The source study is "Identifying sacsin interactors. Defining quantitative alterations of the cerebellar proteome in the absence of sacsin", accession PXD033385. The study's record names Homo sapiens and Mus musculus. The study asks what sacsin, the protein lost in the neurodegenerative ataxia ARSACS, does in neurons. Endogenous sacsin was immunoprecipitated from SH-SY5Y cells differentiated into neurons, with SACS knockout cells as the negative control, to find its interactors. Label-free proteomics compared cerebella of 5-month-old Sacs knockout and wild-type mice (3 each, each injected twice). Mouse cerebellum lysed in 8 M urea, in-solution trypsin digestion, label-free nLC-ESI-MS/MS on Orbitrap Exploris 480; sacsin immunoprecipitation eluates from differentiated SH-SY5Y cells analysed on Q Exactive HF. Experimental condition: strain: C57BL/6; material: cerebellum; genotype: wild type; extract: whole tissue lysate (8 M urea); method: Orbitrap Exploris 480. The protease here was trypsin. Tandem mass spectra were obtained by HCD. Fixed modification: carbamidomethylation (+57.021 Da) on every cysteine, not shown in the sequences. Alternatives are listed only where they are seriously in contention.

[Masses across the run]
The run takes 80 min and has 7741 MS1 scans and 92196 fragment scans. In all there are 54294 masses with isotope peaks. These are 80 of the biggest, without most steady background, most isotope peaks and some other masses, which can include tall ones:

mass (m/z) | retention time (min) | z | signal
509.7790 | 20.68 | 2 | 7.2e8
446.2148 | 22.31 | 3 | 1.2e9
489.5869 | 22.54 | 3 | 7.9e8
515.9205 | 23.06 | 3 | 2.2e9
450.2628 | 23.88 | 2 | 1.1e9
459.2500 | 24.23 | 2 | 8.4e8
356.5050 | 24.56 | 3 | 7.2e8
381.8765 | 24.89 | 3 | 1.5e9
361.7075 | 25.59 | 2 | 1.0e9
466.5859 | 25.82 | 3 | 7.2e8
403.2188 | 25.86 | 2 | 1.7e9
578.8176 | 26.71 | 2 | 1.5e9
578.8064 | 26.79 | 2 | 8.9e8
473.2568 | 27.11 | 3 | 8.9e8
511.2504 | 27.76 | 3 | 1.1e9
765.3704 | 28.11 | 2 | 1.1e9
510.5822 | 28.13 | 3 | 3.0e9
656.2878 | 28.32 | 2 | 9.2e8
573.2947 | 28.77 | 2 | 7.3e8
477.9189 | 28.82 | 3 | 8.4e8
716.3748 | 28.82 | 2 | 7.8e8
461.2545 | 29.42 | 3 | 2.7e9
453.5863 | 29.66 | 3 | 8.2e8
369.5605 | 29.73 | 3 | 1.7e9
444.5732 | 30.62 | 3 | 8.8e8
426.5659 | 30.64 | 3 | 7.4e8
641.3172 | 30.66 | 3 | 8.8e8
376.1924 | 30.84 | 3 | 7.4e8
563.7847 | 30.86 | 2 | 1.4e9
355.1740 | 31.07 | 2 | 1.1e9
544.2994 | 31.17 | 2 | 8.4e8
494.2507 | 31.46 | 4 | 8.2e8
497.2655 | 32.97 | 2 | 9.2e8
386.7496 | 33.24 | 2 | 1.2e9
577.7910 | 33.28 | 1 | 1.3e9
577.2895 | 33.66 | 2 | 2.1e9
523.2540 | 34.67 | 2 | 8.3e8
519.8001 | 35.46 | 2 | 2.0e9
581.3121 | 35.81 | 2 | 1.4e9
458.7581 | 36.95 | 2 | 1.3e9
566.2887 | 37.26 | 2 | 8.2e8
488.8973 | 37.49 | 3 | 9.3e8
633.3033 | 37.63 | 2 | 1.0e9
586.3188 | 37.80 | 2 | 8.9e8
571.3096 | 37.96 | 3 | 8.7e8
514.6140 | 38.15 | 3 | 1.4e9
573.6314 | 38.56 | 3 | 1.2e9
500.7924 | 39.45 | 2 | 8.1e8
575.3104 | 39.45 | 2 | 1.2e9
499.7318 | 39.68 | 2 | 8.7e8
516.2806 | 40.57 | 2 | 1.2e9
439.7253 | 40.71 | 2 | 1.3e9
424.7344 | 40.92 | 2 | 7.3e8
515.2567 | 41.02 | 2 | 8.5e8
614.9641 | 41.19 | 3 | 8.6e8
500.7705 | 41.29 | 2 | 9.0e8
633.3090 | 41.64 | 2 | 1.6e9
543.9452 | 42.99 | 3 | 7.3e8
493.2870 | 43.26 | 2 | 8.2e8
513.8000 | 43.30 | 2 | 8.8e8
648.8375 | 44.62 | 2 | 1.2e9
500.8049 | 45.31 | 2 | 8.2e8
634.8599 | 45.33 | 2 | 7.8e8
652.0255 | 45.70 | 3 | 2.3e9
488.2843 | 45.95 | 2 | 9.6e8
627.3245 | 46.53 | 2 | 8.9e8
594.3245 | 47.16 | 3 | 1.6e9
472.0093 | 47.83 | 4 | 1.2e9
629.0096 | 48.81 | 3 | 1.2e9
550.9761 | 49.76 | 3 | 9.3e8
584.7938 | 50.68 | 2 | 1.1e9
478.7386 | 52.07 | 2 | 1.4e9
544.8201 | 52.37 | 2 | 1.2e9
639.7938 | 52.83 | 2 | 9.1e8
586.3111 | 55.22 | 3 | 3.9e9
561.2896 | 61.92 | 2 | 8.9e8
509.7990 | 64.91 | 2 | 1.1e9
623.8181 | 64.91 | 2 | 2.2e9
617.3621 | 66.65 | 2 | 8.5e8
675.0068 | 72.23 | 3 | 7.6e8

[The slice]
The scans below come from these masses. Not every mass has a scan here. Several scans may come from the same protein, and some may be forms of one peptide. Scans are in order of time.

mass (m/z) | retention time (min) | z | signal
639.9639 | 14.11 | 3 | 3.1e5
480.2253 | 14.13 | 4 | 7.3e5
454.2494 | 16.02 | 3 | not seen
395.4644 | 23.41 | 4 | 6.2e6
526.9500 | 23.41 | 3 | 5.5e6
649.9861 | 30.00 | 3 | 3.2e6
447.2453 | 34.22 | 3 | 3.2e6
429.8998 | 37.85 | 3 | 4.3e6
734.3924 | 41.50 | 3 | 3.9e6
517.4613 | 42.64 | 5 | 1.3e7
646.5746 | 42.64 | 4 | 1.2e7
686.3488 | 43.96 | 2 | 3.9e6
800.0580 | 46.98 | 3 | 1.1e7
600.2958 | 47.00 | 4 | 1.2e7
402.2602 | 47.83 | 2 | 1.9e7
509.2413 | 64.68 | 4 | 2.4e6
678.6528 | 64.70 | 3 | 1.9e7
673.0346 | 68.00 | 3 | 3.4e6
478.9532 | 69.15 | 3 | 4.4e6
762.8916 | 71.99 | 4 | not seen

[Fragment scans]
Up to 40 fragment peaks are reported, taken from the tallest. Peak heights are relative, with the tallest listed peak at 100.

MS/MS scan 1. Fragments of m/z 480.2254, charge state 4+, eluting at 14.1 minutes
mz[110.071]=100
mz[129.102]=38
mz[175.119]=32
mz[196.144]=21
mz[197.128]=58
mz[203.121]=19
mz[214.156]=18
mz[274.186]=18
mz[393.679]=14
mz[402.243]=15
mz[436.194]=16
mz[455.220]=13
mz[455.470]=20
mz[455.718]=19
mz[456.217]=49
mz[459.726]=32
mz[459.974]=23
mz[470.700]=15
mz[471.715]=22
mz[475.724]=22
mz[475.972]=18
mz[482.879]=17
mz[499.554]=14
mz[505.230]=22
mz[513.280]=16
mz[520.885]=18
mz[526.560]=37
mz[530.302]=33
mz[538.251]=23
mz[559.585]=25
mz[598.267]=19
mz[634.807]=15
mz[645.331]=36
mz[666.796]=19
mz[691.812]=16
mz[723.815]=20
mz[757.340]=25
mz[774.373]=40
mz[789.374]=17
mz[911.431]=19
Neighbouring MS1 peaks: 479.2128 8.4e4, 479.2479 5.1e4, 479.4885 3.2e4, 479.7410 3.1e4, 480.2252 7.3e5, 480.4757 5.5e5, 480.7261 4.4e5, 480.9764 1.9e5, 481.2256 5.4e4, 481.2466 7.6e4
Top candidate: QLVMNHM(ox)HHEDQQVR
Conf.: 98%
Source protein: V-type proton ATPase subunit H (Atp6v1h, Q8BVE3)
Ion assignments: imm(H) at 110.07, y1 at 175.12, a2 at 214.16, y2 at 274.19, y3 at 402.24, y7 2+ at 456.22, prec-H2O 4+ at 475.72, prec-NH3 4+ at 475.97, y11 3+ at 482.88, y4-NH3 at 513.28, y12 3+ at 526.56, y4 at 530.30, y13 3+ at 559.59, y9 2+ at 598.27, y5 at 645.33, y10 2+ at 666.80, y11 2+ at 723.82, y6-NH3 at 757.34, y6 at 774.37, y7 at 911.43

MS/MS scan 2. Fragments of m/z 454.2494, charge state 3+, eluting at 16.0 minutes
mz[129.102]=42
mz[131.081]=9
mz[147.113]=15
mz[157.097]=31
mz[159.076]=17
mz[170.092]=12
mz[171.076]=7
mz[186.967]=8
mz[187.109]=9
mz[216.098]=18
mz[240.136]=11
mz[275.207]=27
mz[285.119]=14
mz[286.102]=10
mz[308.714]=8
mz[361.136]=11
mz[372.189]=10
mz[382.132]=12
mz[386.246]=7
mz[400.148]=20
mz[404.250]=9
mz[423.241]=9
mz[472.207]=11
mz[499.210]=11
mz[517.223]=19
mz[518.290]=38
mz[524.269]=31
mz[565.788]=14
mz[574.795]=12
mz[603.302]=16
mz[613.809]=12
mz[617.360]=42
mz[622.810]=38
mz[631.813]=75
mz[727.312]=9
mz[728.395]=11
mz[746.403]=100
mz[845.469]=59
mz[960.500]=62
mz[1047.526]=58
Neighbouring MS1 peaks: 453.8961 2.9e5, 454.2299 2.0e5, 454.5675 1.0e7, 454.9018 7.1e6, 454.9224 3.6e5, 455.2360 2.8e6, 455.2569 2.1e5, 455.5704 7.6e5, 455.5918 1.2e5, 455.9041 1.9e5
Top candidate: LVTSDP(ox)EINTKK
Conf.: 70%
Source protein: Nuclear migration protein nudC (Nudc, O35685), if the peptide is right
Ion assignments: y1-H2O at 129.10, y1 at 147.11, y2 at 275.21, y7 2+ at 423.24, y9 2+ at 524.27, y10-H2O 2+ at 565.79, y10 2+ at 574.80, y7 at 845.47, y8 at 960.50, y9 at 1047.53

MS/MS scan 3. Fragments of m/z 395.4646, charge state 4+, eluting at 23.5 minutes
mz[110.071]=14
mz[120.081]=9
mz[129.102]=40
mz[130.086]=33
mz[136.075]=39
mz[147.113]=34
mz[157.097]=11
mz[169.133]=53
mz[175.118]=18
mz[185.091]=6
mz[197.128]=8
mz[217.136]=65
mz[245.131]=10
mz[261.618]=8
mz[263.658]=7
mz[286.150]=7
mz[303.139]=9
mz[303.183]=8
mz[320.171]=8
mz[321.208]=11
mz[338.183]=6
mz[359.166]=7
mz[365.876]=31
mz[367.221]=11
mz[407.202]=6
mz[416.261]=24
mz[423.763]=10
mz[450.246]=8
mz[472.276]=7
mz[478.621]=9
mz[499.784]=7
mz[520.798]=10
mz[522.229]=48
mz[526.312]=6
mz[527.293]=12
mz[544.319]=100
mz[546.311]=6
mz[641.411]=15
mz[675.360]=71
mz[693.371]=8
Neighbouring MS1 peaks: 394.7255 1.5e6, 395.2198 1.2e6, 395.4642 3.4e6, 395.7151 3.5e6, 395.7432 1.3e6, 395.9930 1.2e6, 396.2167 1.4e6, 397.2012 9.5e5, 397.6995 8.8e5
Top candidate: YRSDPNLARYPVK
Conf.: 99%
Source protein: Regulating synaptic membrane exocytosis 1 (Rims1, F6VBV0) (or a close relative)
Ion assignments: y1-H2O at 129.10, y1-NH3 at 130.09, imm(Y) at 136.08, y1 at 147.11, b4 2+ at 261.62, b2 at 320.17, int. RSD at 359.17, y6 2+ at 367.22, b3 at 407.20, y7 2+ at 423.76, y8-NH3 2+ at 472.28, y9-NH3 2+ at 520.80, b4 at 522.23

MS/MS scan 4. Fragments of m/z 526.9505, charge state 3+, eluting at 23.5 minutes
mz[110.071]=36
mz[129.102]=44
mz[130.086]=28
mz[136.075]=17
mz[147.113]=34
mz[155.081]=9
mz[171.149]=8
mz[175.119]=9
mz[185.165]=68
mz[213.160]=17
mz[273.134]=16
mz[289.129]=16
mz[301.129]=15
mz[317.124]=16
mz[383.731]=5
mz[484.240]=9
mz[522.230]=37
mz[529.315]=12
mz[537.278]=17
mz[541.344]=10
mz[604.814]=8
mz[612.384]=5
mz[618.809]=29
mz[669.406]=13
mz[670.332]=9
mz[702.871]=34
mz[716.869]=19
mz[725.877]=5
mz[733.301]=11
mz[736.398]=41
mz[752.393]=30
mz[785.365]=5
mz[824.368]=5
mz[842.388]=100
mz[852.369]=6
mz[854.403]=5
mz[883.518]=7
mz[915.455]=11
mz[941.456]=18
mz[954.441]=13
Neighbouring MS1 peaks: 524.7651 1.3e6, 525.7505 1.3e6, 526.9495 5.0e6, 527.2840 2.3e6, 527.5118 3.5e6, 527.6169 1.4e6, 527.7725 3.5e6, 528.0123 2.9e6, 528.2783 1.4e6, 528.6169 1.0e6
Top candidate: YRSDPNLARYPVK
Conf.: 90%
Source protein: Regulating synaptic membrane exocytosis 1 (Rims1, F6VBV0) (or a close relative)
Ion assignments: y1-H2O at 129.10, y1-NH3 at 130.09, imm(Y) at 136.08, y1 at 147.11, b4 at 522.23, y9 2+ at 529.32, b9 2+ at 537.28, b10 2+ at 618.81, b12 2+ at 716.87
Likely also present: LVGDSVSYSK (2+, m/z 527.77): b2 at 213.16, y4 at 484.24, y7 at 785.37, y8 at 842.39, y9 at 941.46

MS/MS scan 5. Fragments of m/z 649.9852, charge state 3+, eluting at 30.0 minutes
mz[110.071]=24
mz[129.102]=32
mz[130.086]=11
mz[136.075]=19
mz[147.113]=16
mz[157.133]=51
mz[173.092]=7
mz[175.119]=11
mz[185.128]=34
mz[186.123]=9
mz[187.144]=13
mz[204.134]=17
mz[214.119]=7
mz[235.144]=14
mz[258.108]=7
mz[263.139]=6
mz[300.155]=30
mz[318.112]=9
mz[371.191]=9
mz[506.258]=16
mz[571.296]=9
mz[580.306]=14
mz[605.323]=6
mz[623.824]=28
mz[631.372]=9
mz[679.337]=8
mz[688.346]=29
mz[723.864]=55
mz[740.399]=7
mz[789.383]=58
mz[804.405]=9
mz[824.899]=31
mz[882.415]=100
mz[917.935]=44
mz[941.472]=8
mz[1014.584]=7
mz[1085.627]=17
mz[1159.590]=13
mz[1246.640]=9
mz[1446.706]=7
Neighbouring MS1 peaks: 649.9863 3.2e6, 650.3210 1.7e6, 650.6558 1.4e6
Top candidate: LADAMAESPSRDVVGSGTGK
Conf.: 99%
Source protein: a variant or close relative of BCAS3 microtubule associated cell migration factor (Bcas3, Q8CCN5)
Ion assignments: y1-H2O at 129.10, y1-NH3 at 130.09, y1 at 147.11, a2 at 157.13, y4-NH3 2+ at 173.09, b2 at 185.13, y2-H2O at 186.12, y2 at 204.13, int. ADA at 258.11, b3 at 300.16, int. DAM at 318.11, b4 at 371.19, y6 at 506.26, y12-H2O 2+ at 571.30, y12 2+ at 580.31, y7 at 605.32, y13 2+ at 623.82, y14-H2O 2+ at 679.34, y14 2+ at 688.35, y15 2+ at 723.86, y16 2+ at 789.38, y17 2+ at 824.90, y18 2+ at 882.42, y19 2+ at 917.94, y13 at 1246.64, y15 at 1446.71

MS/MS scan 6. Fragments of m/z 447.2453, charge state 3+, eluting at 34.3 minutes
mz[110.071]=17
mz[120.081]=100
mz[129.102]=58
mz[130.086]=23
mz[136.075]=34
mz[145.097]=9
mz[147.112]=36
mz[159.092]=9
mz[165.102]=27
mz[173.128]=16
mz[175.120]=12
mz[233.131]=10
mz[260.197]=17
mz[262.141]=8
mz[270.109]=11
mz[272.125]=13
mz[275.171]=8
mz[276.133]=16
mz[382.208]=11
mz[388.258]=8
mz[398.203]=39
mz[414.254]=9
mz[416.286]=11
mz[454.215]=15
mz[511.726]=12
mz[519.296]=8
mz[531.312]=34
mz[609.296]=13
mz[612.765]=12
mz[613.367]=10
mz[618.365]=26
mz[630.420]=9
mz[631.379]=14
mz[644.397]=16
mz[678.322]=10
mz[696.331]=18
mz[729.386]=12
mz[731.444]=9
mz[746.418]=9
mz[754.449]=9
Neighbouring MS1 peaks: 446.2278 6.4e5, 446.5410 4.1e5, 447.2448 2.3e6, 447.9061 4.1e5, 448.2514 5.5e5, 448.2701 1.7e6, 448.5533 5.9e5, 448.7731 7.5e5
Top candidate: KPGDPGGSLDGVLK
Conf.: 99%
Source protein: Homeobox protein engrailed-2 (En2, P09066)
Ion assignments: y1-H2O at 129.10, y1-NH3 at 130.09, y1 at 147.11, y2 at 260.20, int. PGD at 270.11, int. DGV at 272.13, b4 at 398.20, y4 at 416.29, b10-NH3 2+ at 454.22, y5 at 531.31, b7 at 609.30, y6 at 644.40, b8-H2O at 678.32, b8 at 696.33

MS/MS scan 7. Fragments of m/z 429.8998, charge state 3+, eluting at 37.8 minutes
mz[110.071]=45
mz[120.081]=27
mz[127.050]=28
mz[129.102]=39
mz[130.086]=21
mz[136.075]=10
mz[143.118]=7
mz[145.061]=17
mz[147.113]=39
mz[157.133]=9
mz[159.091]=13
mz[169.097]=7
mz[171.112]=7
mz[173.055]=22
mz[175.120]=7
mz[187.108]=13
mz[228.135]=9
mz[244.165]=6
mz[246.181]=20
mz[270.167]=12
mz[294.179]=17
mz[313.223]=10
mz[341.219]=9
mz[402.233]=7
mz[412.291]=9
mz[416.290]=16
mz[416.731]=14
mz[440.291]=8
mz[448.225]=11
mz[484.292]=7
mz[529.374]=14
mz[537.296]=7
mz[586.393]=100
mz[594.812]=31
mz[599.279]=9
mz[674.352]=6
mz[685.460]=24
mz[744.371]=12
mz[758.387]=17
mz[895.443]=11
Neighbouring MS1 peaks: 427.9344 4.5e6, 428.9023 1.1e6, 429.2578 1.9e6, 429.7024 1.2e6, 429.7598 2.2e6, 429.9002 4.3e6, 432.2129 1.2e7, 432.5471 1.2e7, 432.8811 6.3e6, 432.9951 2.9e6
Top candidate: VDRLMELHFK
Conf.: 99%
Source protein: Beta-catenin-like protein 1 (Ctnnbl1, Q9CWL8)
Ion assignments: imm(H) at 110.07, imm(F) at 120.08, y1-H2O at 129.10, y1-NH3 at 130.09, y1 at 147.11, a2 at 187.11, y2 at 294.18, b4 at 484.29, y8 2+ at 537.30, y9 2+ at 594.81, b6 at 744.37

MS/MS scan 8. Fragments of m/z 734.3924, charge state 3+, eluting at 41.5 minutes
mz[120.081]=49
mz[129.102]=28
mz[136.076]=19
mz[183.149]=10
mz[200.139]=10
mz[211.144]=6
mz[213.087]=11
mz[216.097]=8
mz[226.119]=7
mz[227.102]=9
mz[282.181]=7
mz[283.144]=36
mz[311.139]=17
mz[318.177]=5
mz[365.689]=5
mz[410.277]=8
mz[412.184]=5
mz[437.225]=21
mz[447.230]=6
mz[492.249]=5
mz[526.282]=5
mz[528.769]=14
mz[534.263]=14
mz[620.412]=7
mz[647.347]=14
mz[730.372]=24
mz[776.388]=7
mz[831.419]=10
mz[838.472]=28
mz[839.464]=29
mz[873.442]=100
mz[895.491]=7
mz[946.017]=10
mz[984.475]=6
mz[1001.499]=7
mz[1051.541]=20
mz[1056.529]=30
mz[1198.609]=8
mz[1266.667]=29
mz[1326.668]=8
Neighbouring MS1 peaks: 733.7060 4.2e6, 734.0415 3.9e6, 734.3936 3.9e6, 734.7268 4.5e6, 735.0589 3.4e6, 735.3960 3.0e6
Top candidate: FYTNPIAKPIPQTPESVGNK
Conf.: 90%
Source protein: Nuclear pore complex protein Nup98-Nup96 (Nup98, Q6PFD9)
Ion assignments: imm(F) at 120.08, y1-H2O at 129.10, imm(Y) at 136.08, int. PI-CO at 183.15, int. AK at 200.14, int. PI at 211.14, int. TN at 216.10, int. PQ at 226.12, int. PE at 227.10, int. PIA at 282.18, a2 at 283.14, b2 at 311.14, y3 at 318.18, y7 2+ at 365.69, int. PIAK at 410.28, b3 at 412.18, y10 2+ at 528.77, int. PIAKPI at 620.41, y7 at 730.37, y8 at 831.42, y16 2+ at 838.47, y17 2+ at 895.49, y18 2+ at 946.02, y10 at 1056.53, y12 at 1266.67
Likely also present: VGVKPVGSDPDFQPELSGAGSR (3+, m/z 733.71): y5 at 447.23, y6 at 534.26, y7 at 647.35, y8 at 776.39, b9 at 839.46, y9 at 873.44, y10 at 1001.50, b11 at 1051.54, b12 at 1198.61, b13 at 1326.67

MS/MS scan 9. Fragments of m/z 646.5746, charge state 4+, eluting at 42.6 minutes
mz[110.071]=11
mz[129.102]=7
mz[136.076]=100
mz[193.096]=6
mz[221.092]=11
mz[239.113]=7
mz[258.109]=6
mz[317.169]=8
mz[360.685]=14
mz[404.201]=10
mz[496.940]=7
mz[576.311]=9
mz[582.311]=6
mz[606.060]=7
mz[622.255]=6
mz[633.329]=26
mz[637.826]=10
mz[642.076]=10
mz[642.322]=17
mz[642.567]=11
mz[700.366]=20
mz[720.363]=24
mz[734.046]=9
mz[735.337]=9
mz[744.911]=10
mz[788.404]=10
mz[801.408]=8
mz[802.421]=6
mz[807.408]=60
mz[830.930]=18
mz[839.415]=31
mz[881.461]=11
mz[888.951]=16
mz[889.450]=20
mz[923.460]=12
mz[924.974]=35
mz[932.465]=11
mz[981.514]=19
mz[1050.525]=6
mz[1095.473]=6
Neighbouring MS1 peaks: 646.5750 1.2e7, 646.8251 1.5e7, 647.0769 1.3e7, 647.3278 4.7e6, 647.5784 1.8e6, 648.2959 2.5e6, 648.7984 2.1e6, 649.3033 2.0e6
Top candidate: YGYTHLSTGDLLRAEVSSGSERGK
Conf.: 99%
Source protein: Adenylate kinase isoenzyme 1 (Ak1, Q9R0Y5)
Ion assignments: imm(H) at 110.07, y1-H2O at 129.10, imm(Y) at 136.08, a2 at 193.10, b2 at 221.09, int. TH at 239.11, y6 2+ at 317.17, y7 2+ at 360.69, y8 2+ at 404.20, y14 3+ at 496.94, y5 at 576.31, b5 at 622.26, y6 at 633.33, prec-H2O 4+ at 642.08, prec-NH3 4+ at 642.32, prec-NH3 4+ isotope at 642.57, y20 3+ at 700.37, y7 at 720.36, y21 3+ at 734.05, b6 at 735.34, y14 2+ at 744.91, y22 3+ at 788.40, y15 2+ at 802.42, y16 2+ at 830.93, b15 2+ at 839.42, y17 2+ at 881.46, b16 2+ at 888.95, b16 2+ isotope at 889.45, b17-H2O 2+ at 923.46, y18 2+ at 924.97, b17 2+ at 932.47, y19 2+ at 981.51, b10 at 1095.47

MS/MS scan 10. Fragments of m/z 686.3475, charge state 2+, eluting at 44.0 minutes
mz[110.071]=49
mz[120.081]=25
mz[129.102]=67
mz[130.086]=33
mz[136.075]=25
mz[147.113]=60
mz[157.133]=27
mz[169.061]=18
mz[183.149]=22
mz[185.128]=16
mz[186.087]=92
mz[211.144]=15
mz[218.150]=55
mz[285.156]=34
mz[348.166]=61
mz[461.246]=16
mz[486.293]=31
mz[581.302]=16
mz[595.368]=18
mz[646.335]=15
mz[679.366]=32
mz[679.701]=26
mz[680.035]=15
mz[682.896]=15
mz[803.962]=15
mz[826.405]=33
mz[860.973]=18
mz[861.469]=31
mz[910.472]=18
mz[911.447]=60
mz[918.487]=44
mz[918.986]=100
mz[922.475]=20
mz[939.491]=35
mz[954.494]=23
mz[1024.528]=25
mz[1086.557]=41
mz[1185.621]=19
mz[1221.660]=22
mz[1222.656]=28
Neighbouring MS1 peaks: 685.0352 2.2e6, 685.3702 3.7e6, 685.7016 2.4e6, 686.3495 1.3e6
Top candidate: (pyro)-QVHIGQLYSTDK
Conf.: 99%
Source protein: LYR motif-containing protein 4 (Lyrm4, Q8K215)
Ion assignments: imm(H) at 110.07, y1-H2O at 129.10, y1-NH3 at 130.09, imm(Y) at 136.08, y1 at 147.11, b3 at 348.17, b4 at 461.25, y10 2+ at 581.30, b6 at 646.34, y8 at 911.45, b8 at 922.48, y9 at 1024.53

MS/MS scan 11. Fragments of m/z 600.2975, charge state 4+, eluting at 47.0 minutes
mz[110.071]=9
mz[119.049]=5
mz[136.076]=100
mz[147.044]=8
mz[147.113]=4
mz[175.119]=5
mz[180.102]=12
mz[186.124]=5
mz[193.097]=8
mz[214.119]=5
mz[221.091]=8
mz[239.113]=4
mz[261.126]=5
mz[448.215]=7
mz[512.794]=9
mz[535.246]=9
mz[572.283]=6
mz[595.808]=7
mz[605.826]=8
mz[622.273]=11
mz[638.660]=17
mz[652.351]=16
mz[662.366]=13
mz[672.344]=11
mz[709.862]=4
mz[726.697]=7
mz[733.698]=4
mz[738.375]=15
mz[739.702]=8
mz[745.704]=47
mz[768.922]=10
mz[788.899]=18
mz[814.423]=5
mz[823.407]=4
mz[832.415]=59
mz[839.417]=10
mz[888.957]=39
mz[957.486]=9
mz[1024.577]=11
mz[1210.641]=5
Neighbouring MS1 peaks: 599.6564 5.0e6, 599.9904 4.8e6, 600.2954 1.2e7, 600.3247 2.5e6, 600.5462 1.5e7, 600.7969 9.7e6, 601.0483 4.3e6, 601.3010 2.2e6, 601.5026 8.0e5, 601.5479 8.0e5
Against scan 9, this peptide measures about 185.11 Da lighter. The peaks in common include scan 9's b2 and b15 2+. Moved by the same mass, divided by the ion's charge: scan 9's y6 to 448.22 (y4 here), y7 to 535.25 (y5 here), y14 2+ to 652.35 (y12 2+ here), y15 2+ to 709.86 (y13 2+ here), y16 2+ to 738.38 (y14 2+ here).
Top candidate: YGYTHLSTGDLLRAEVSSGSER
Conf.: 99%
Source protein: Adenylate kinase isoenzyme 1 (Ak1, Q9R0Y5)
Ion assignments: imm(H) at 110.07, imm(Y) at 136.08, y1 at 175.12, a2 at 193.10, b2 at 221.09, int. TH at 239.11, y4 at 448.22, y5 at 535.25, y11 2+ at 595.81, y18 3+ at 638.66, y12 2+ at 652.35, y19 3+ at 672.34, y13 2+ at 709.86, y20 3+ at 726.70, y14 2+ at 738.38, y21 3+ at 745.70, y15 2+ at 788.90, y16-H2O 2+ at 823.41, y16 2+ at 832.42, b15 2+ at 839.42, y18 2+ at 957.49

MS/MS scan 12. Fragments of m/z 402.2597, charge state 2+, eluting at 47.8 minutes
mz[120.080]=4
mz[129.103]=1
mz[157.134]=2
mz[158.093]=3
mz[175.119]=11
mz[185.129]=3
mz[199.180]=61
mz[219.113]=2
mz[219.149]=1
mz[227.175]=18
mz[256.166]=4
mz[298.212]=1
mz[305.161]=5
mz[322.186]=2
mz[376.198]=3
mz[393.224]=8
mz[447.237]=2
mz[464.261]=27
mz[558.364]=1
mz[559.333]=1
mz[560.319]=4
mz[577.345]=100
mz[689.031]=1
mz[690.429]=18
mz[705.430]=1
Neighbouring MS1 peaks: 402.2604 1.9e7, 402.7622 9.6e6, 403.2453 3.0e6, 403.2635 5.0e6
Top candidate: IILAAFR
Conf.: 99%
Source protein: V-type proton ATPase subunit H (Atp6v1h, Q8BVE3)
Ion assignments: imm(F) at 120.08, int. LA-CO at 157.13, y1-NH3 at 158.09, y1 at 175.12, int. LA at 185.13, a2 at 199.18, int. AF at 219.11, b2 at 227.18, int. LAA at 256.17, int. ILA at 298.21, y2-NH3 at 305.16, y2 at 322.19, y3-NH3 at 376.20, y3 at 393.22, y4-NH3 at 447.24, y4 at 464.26, y5-NH3 at 560.32, y5 at 577.35, y6 at 690.43

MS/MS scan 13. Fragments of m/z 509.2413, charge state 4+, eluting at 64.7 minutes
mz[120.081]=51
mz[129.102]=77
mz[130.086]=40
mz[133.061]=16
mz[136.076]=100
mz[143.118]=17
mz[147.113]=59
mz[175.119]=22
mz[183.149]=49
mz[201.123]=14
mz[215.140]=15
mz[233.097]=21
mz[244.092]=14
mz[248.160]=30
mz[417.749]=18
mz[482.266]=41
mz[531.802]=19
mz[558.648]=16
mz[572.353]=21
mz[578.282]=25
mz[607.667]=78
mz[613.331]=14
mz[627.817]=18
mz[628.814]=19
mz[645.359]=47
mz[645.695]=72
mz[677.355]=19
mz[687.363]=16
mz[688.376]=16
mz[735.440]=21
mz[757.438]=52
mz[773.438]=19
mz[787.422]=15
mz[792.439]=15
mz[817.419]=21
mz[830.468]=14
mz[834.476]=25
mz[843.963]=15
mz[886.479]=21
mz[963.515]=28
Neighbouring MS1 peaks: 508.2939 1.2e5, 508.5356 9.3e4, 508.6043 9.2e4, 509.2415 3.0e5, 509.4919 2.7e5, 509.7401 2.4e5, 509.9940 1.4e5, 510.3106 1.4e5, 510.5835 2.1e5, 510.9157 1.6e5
Top candidate: DQGTYEDYVEGLRVFDK
Conf.: 90%
Source protein: Myosin light polypeptide 6 (Myl6, Q60605)
Ion assignments: imm(F) at 120.08, y1-H2O at 129.10, y1-NH3 at 130.09, imm(Y) at 136.08, y1 at 147.11, b2 at 244.09, y7 2+ at 417.75, y8 2+ at 482.27, y9 2+ at 531.80, y10 2+ at 613.33, y7 at 834.48, y8 at 963.52

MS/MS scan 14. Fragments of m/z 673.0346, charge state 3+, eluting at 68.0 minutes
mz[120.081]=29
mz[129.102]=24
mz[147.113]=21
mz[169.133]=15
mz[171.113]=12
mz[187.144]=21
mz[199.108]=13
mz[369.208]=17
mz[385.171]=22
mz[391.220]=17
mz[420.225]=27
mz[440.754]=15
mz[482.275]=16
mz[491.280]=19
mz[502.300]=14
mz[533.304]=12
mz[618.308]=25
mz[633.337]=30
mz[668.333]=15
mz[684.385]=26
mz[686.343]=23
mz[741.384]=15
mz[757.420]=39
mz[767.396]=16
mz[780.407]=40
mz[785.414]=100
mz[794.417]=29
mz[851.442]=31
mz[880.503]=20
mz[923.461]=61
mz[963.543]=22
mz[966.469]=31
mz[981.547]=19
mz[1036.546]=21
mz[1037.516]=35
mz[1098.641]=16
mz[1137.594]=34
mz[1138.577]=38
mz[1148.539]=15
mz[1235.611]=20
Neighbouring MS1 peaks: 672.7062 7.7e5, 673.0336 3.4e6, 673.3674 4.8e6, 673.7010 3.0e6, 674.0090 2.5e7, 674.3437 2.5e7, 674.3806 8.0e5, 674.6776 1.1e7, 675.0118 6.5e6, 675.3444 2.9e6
Top candidate: KLFHGTPVTIENFLSWK
Conf.: 99%
Source protein: RWD domain-containing protein 1 (Rwdd1, Q9CQK7)
Ion assignments: imm(F) at 120.08, y1-H2O at 129.10, y1 at 147.11, b7 2+ at 391.22, y3 at 420.23, b8 2+ at 440.75, b9-H2O 2+ at 482.28, b9 2+ at 491.28, y4 at 533.30, b6 at 684.39, y6 at 794.42, b8 at 880.50, y7 at 923.46, b9-H2O at 963.54, b9 at 981.55, y8 at 1036.55, y9 at 1137.59
Likely also present: EGRIETVPTADAFMDLVR (3+, m/z 674.01): y4 at 502.30, y5 at 633.34, b6 at 686.34, y6 at 780.41, b7 at 785.41, y7 at 851.44, y8 at 966.47, y11 at 1235.61

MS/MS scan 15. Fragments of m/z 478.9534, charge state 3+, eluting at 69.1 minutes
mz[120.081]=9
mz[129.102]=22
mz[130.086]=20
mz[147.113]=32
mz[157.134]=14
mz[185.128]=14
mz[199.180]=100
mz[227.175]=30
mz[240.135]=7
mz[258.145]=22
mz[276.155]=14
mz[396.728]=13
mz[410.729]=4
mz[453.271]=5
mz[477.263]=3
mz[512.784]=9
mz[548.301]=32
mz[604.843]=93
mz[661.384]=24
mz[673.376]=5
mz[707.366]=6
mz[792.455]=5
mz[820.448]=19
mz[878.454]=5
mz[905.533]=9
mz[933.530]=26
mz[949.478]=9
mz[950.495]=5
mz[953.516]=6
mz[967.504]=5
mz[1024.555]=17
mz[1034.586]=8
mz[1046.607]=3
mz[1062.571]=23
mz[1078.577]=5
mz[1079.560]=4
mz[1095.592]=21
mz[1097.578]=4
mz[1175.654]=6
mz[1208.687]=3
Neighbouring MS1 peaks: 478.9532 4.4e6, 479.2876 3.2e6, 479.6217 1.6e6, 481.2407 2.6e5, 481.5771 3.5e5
Compared with scan 12, this peptide measures about 631.33 Da heavier. The peaks in common include scan 12's b2. Shifted by that mass: that scan's y2 to 953.52 (y7 here), y3 to 1024.56 (y8 here), y4 to 1095.59 (y9 here), y5 to 1208.69 (y10 here).
Top candidate: IILAAFRNFLEK
Conf.: 99%
Source protein: V-type proton ATPase subunit H (Atp6v1h, Q8BVE3)
Ion assignments: imm(F) at 120.08, y1-H2O at 129.10, y1-NH3 at 130.09, y1 at 147.11, int. LA-CO at 157.13, int. LA at 185.13, a2 at 199.18, b2 at 227.18, y2-H2O at 258.15, y2 at 276.16, y7 2+ at 477.26, y8 2+ at 512.78, y9 2+ at 548.30, y10 2+ at 604.84, y11 2+ at 661.38, y7 at 953.52, y8 at 1024.56, b9 at 1046.61, y9 at 1095.59, y10 at 1208.69

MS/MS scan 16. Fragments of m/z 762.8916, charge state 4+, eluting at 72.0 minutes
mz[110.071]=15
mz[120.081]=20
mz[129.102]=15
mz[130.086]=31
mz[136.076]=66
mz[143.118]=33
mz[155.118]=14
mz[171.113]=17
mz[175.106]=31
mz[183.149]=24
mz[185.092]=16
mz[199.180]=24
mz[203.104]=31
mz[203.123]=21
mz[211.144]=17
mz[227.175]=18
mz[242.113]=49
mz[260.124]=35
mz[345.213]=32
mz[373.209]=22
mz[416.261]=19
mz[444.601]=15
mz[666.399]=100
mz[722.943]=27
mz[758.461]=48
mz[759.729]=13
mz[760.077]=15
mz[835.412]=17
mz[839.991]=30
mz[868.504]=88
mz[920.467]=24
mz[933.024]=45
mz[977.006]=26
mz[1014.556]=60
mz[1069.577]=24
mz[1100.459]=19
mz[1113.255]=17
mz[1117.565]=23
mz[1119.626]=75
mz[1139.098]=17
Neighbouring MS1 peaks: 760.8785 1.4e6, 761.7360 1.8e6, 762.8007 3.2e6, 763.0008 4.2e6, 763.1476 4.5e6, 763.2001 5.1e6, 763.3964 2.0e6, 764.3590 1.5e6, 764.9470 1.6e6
Top candidate: LLEVSDDPQVLAVAAHDVGEYVRHYPR
Conf.: 60%
Source protein: V-type proton ATPase subunit H (Atp6v1h, Q8BVE3), if the peptide is right
Ion assignments: imm(H) at 110.07, imm(Y) at 136.08, a2 at 199.18, b2 at 227.18, y20 3+ at 759.73, y14 2+ at 835.41, y16 2+ at 920.47, y17 2+ at 977.01, y20 2+ at 1139.10

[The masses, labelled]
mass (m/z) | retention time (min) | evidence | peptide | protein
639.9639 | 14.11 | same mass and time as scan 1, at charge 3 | QLVMNHM(ox)HHEDQQVR | Atp6v1h
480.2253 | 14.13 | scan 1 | QLVMNHM(ox)HHEDQQVR | Atp6v1h
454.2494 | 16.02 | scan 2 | LVTSDP(ox)EINTKK (uncertain) | Nudc, if the peptide is right
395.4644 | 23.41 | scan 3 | YRSDPNLARYPVK | Rims1 (or a close relative)
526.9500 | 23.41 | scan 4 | YRSDPNLARYPVK | Rims1 (or a close relative)
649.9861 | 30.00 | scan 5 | LADAMAESPSRDVVGSGTGK | a variant or close relative of Bcas3
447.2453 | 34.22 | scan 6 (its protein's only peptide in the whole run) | KPGDPGGSLDGVLK | En2 (rests on one peptide)
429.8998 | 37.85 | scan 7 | VDRLMELHFK | Ctnnbl1
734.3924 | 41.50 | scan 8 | FYTNPIAKPIPQTPESVGNK | Nup98
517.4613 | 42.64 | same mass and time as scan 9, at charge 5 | YGYTHLSTGDLLRAEVSSGSERGK | Ak1
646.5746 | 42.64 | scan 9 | YGYTHLSTGDLLRAEVSSGSERGK | Ak1
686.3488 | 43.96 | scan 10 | (pyro)-QVHIGQLYSTDK | Lyrm4
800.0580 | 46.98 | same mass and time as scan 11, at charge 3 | YGYTHLSTGDLLRAEVSSGSER | Ak1
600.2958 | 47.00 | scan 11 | YGYTHLSTGDLLRAEVSSGSER | Ak1
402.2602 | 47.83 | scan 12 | IILAAFR | Atp6v1h
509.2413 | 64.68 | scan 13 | DQGTYEDYVEGLRVFDK | Myl6
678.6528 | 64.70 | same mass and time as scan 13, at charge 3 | DQGTYEDYVEGLRVFDK | Myl6
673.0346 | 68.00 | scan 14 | KLFHGTPVTIENFLSWK | Rwdd1
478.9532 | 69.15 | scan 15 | IILAAFRNFLEK | Atp6v1h
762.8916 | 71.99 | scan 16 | LLEVSDDPQVLAVAAHDVGEYVRHYPR (uncertain) | Atp6v1h, if the peptide is right

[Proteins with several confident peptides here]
- Scans 1, 12 and 15: 3 peptides of V-type proton ATPase subunit H (Atp6v1h, Q8BVE3). These scans cover residues 284-295 and 435-449 of its 483 residues. Scan 16 may belong here too.
- Scans 9 and 11: 2 peptides of Adenylate kinase isoenzyme 1 (Ak1, Q9R0Y5). These scans cover residues 32-55 of its 194 residues.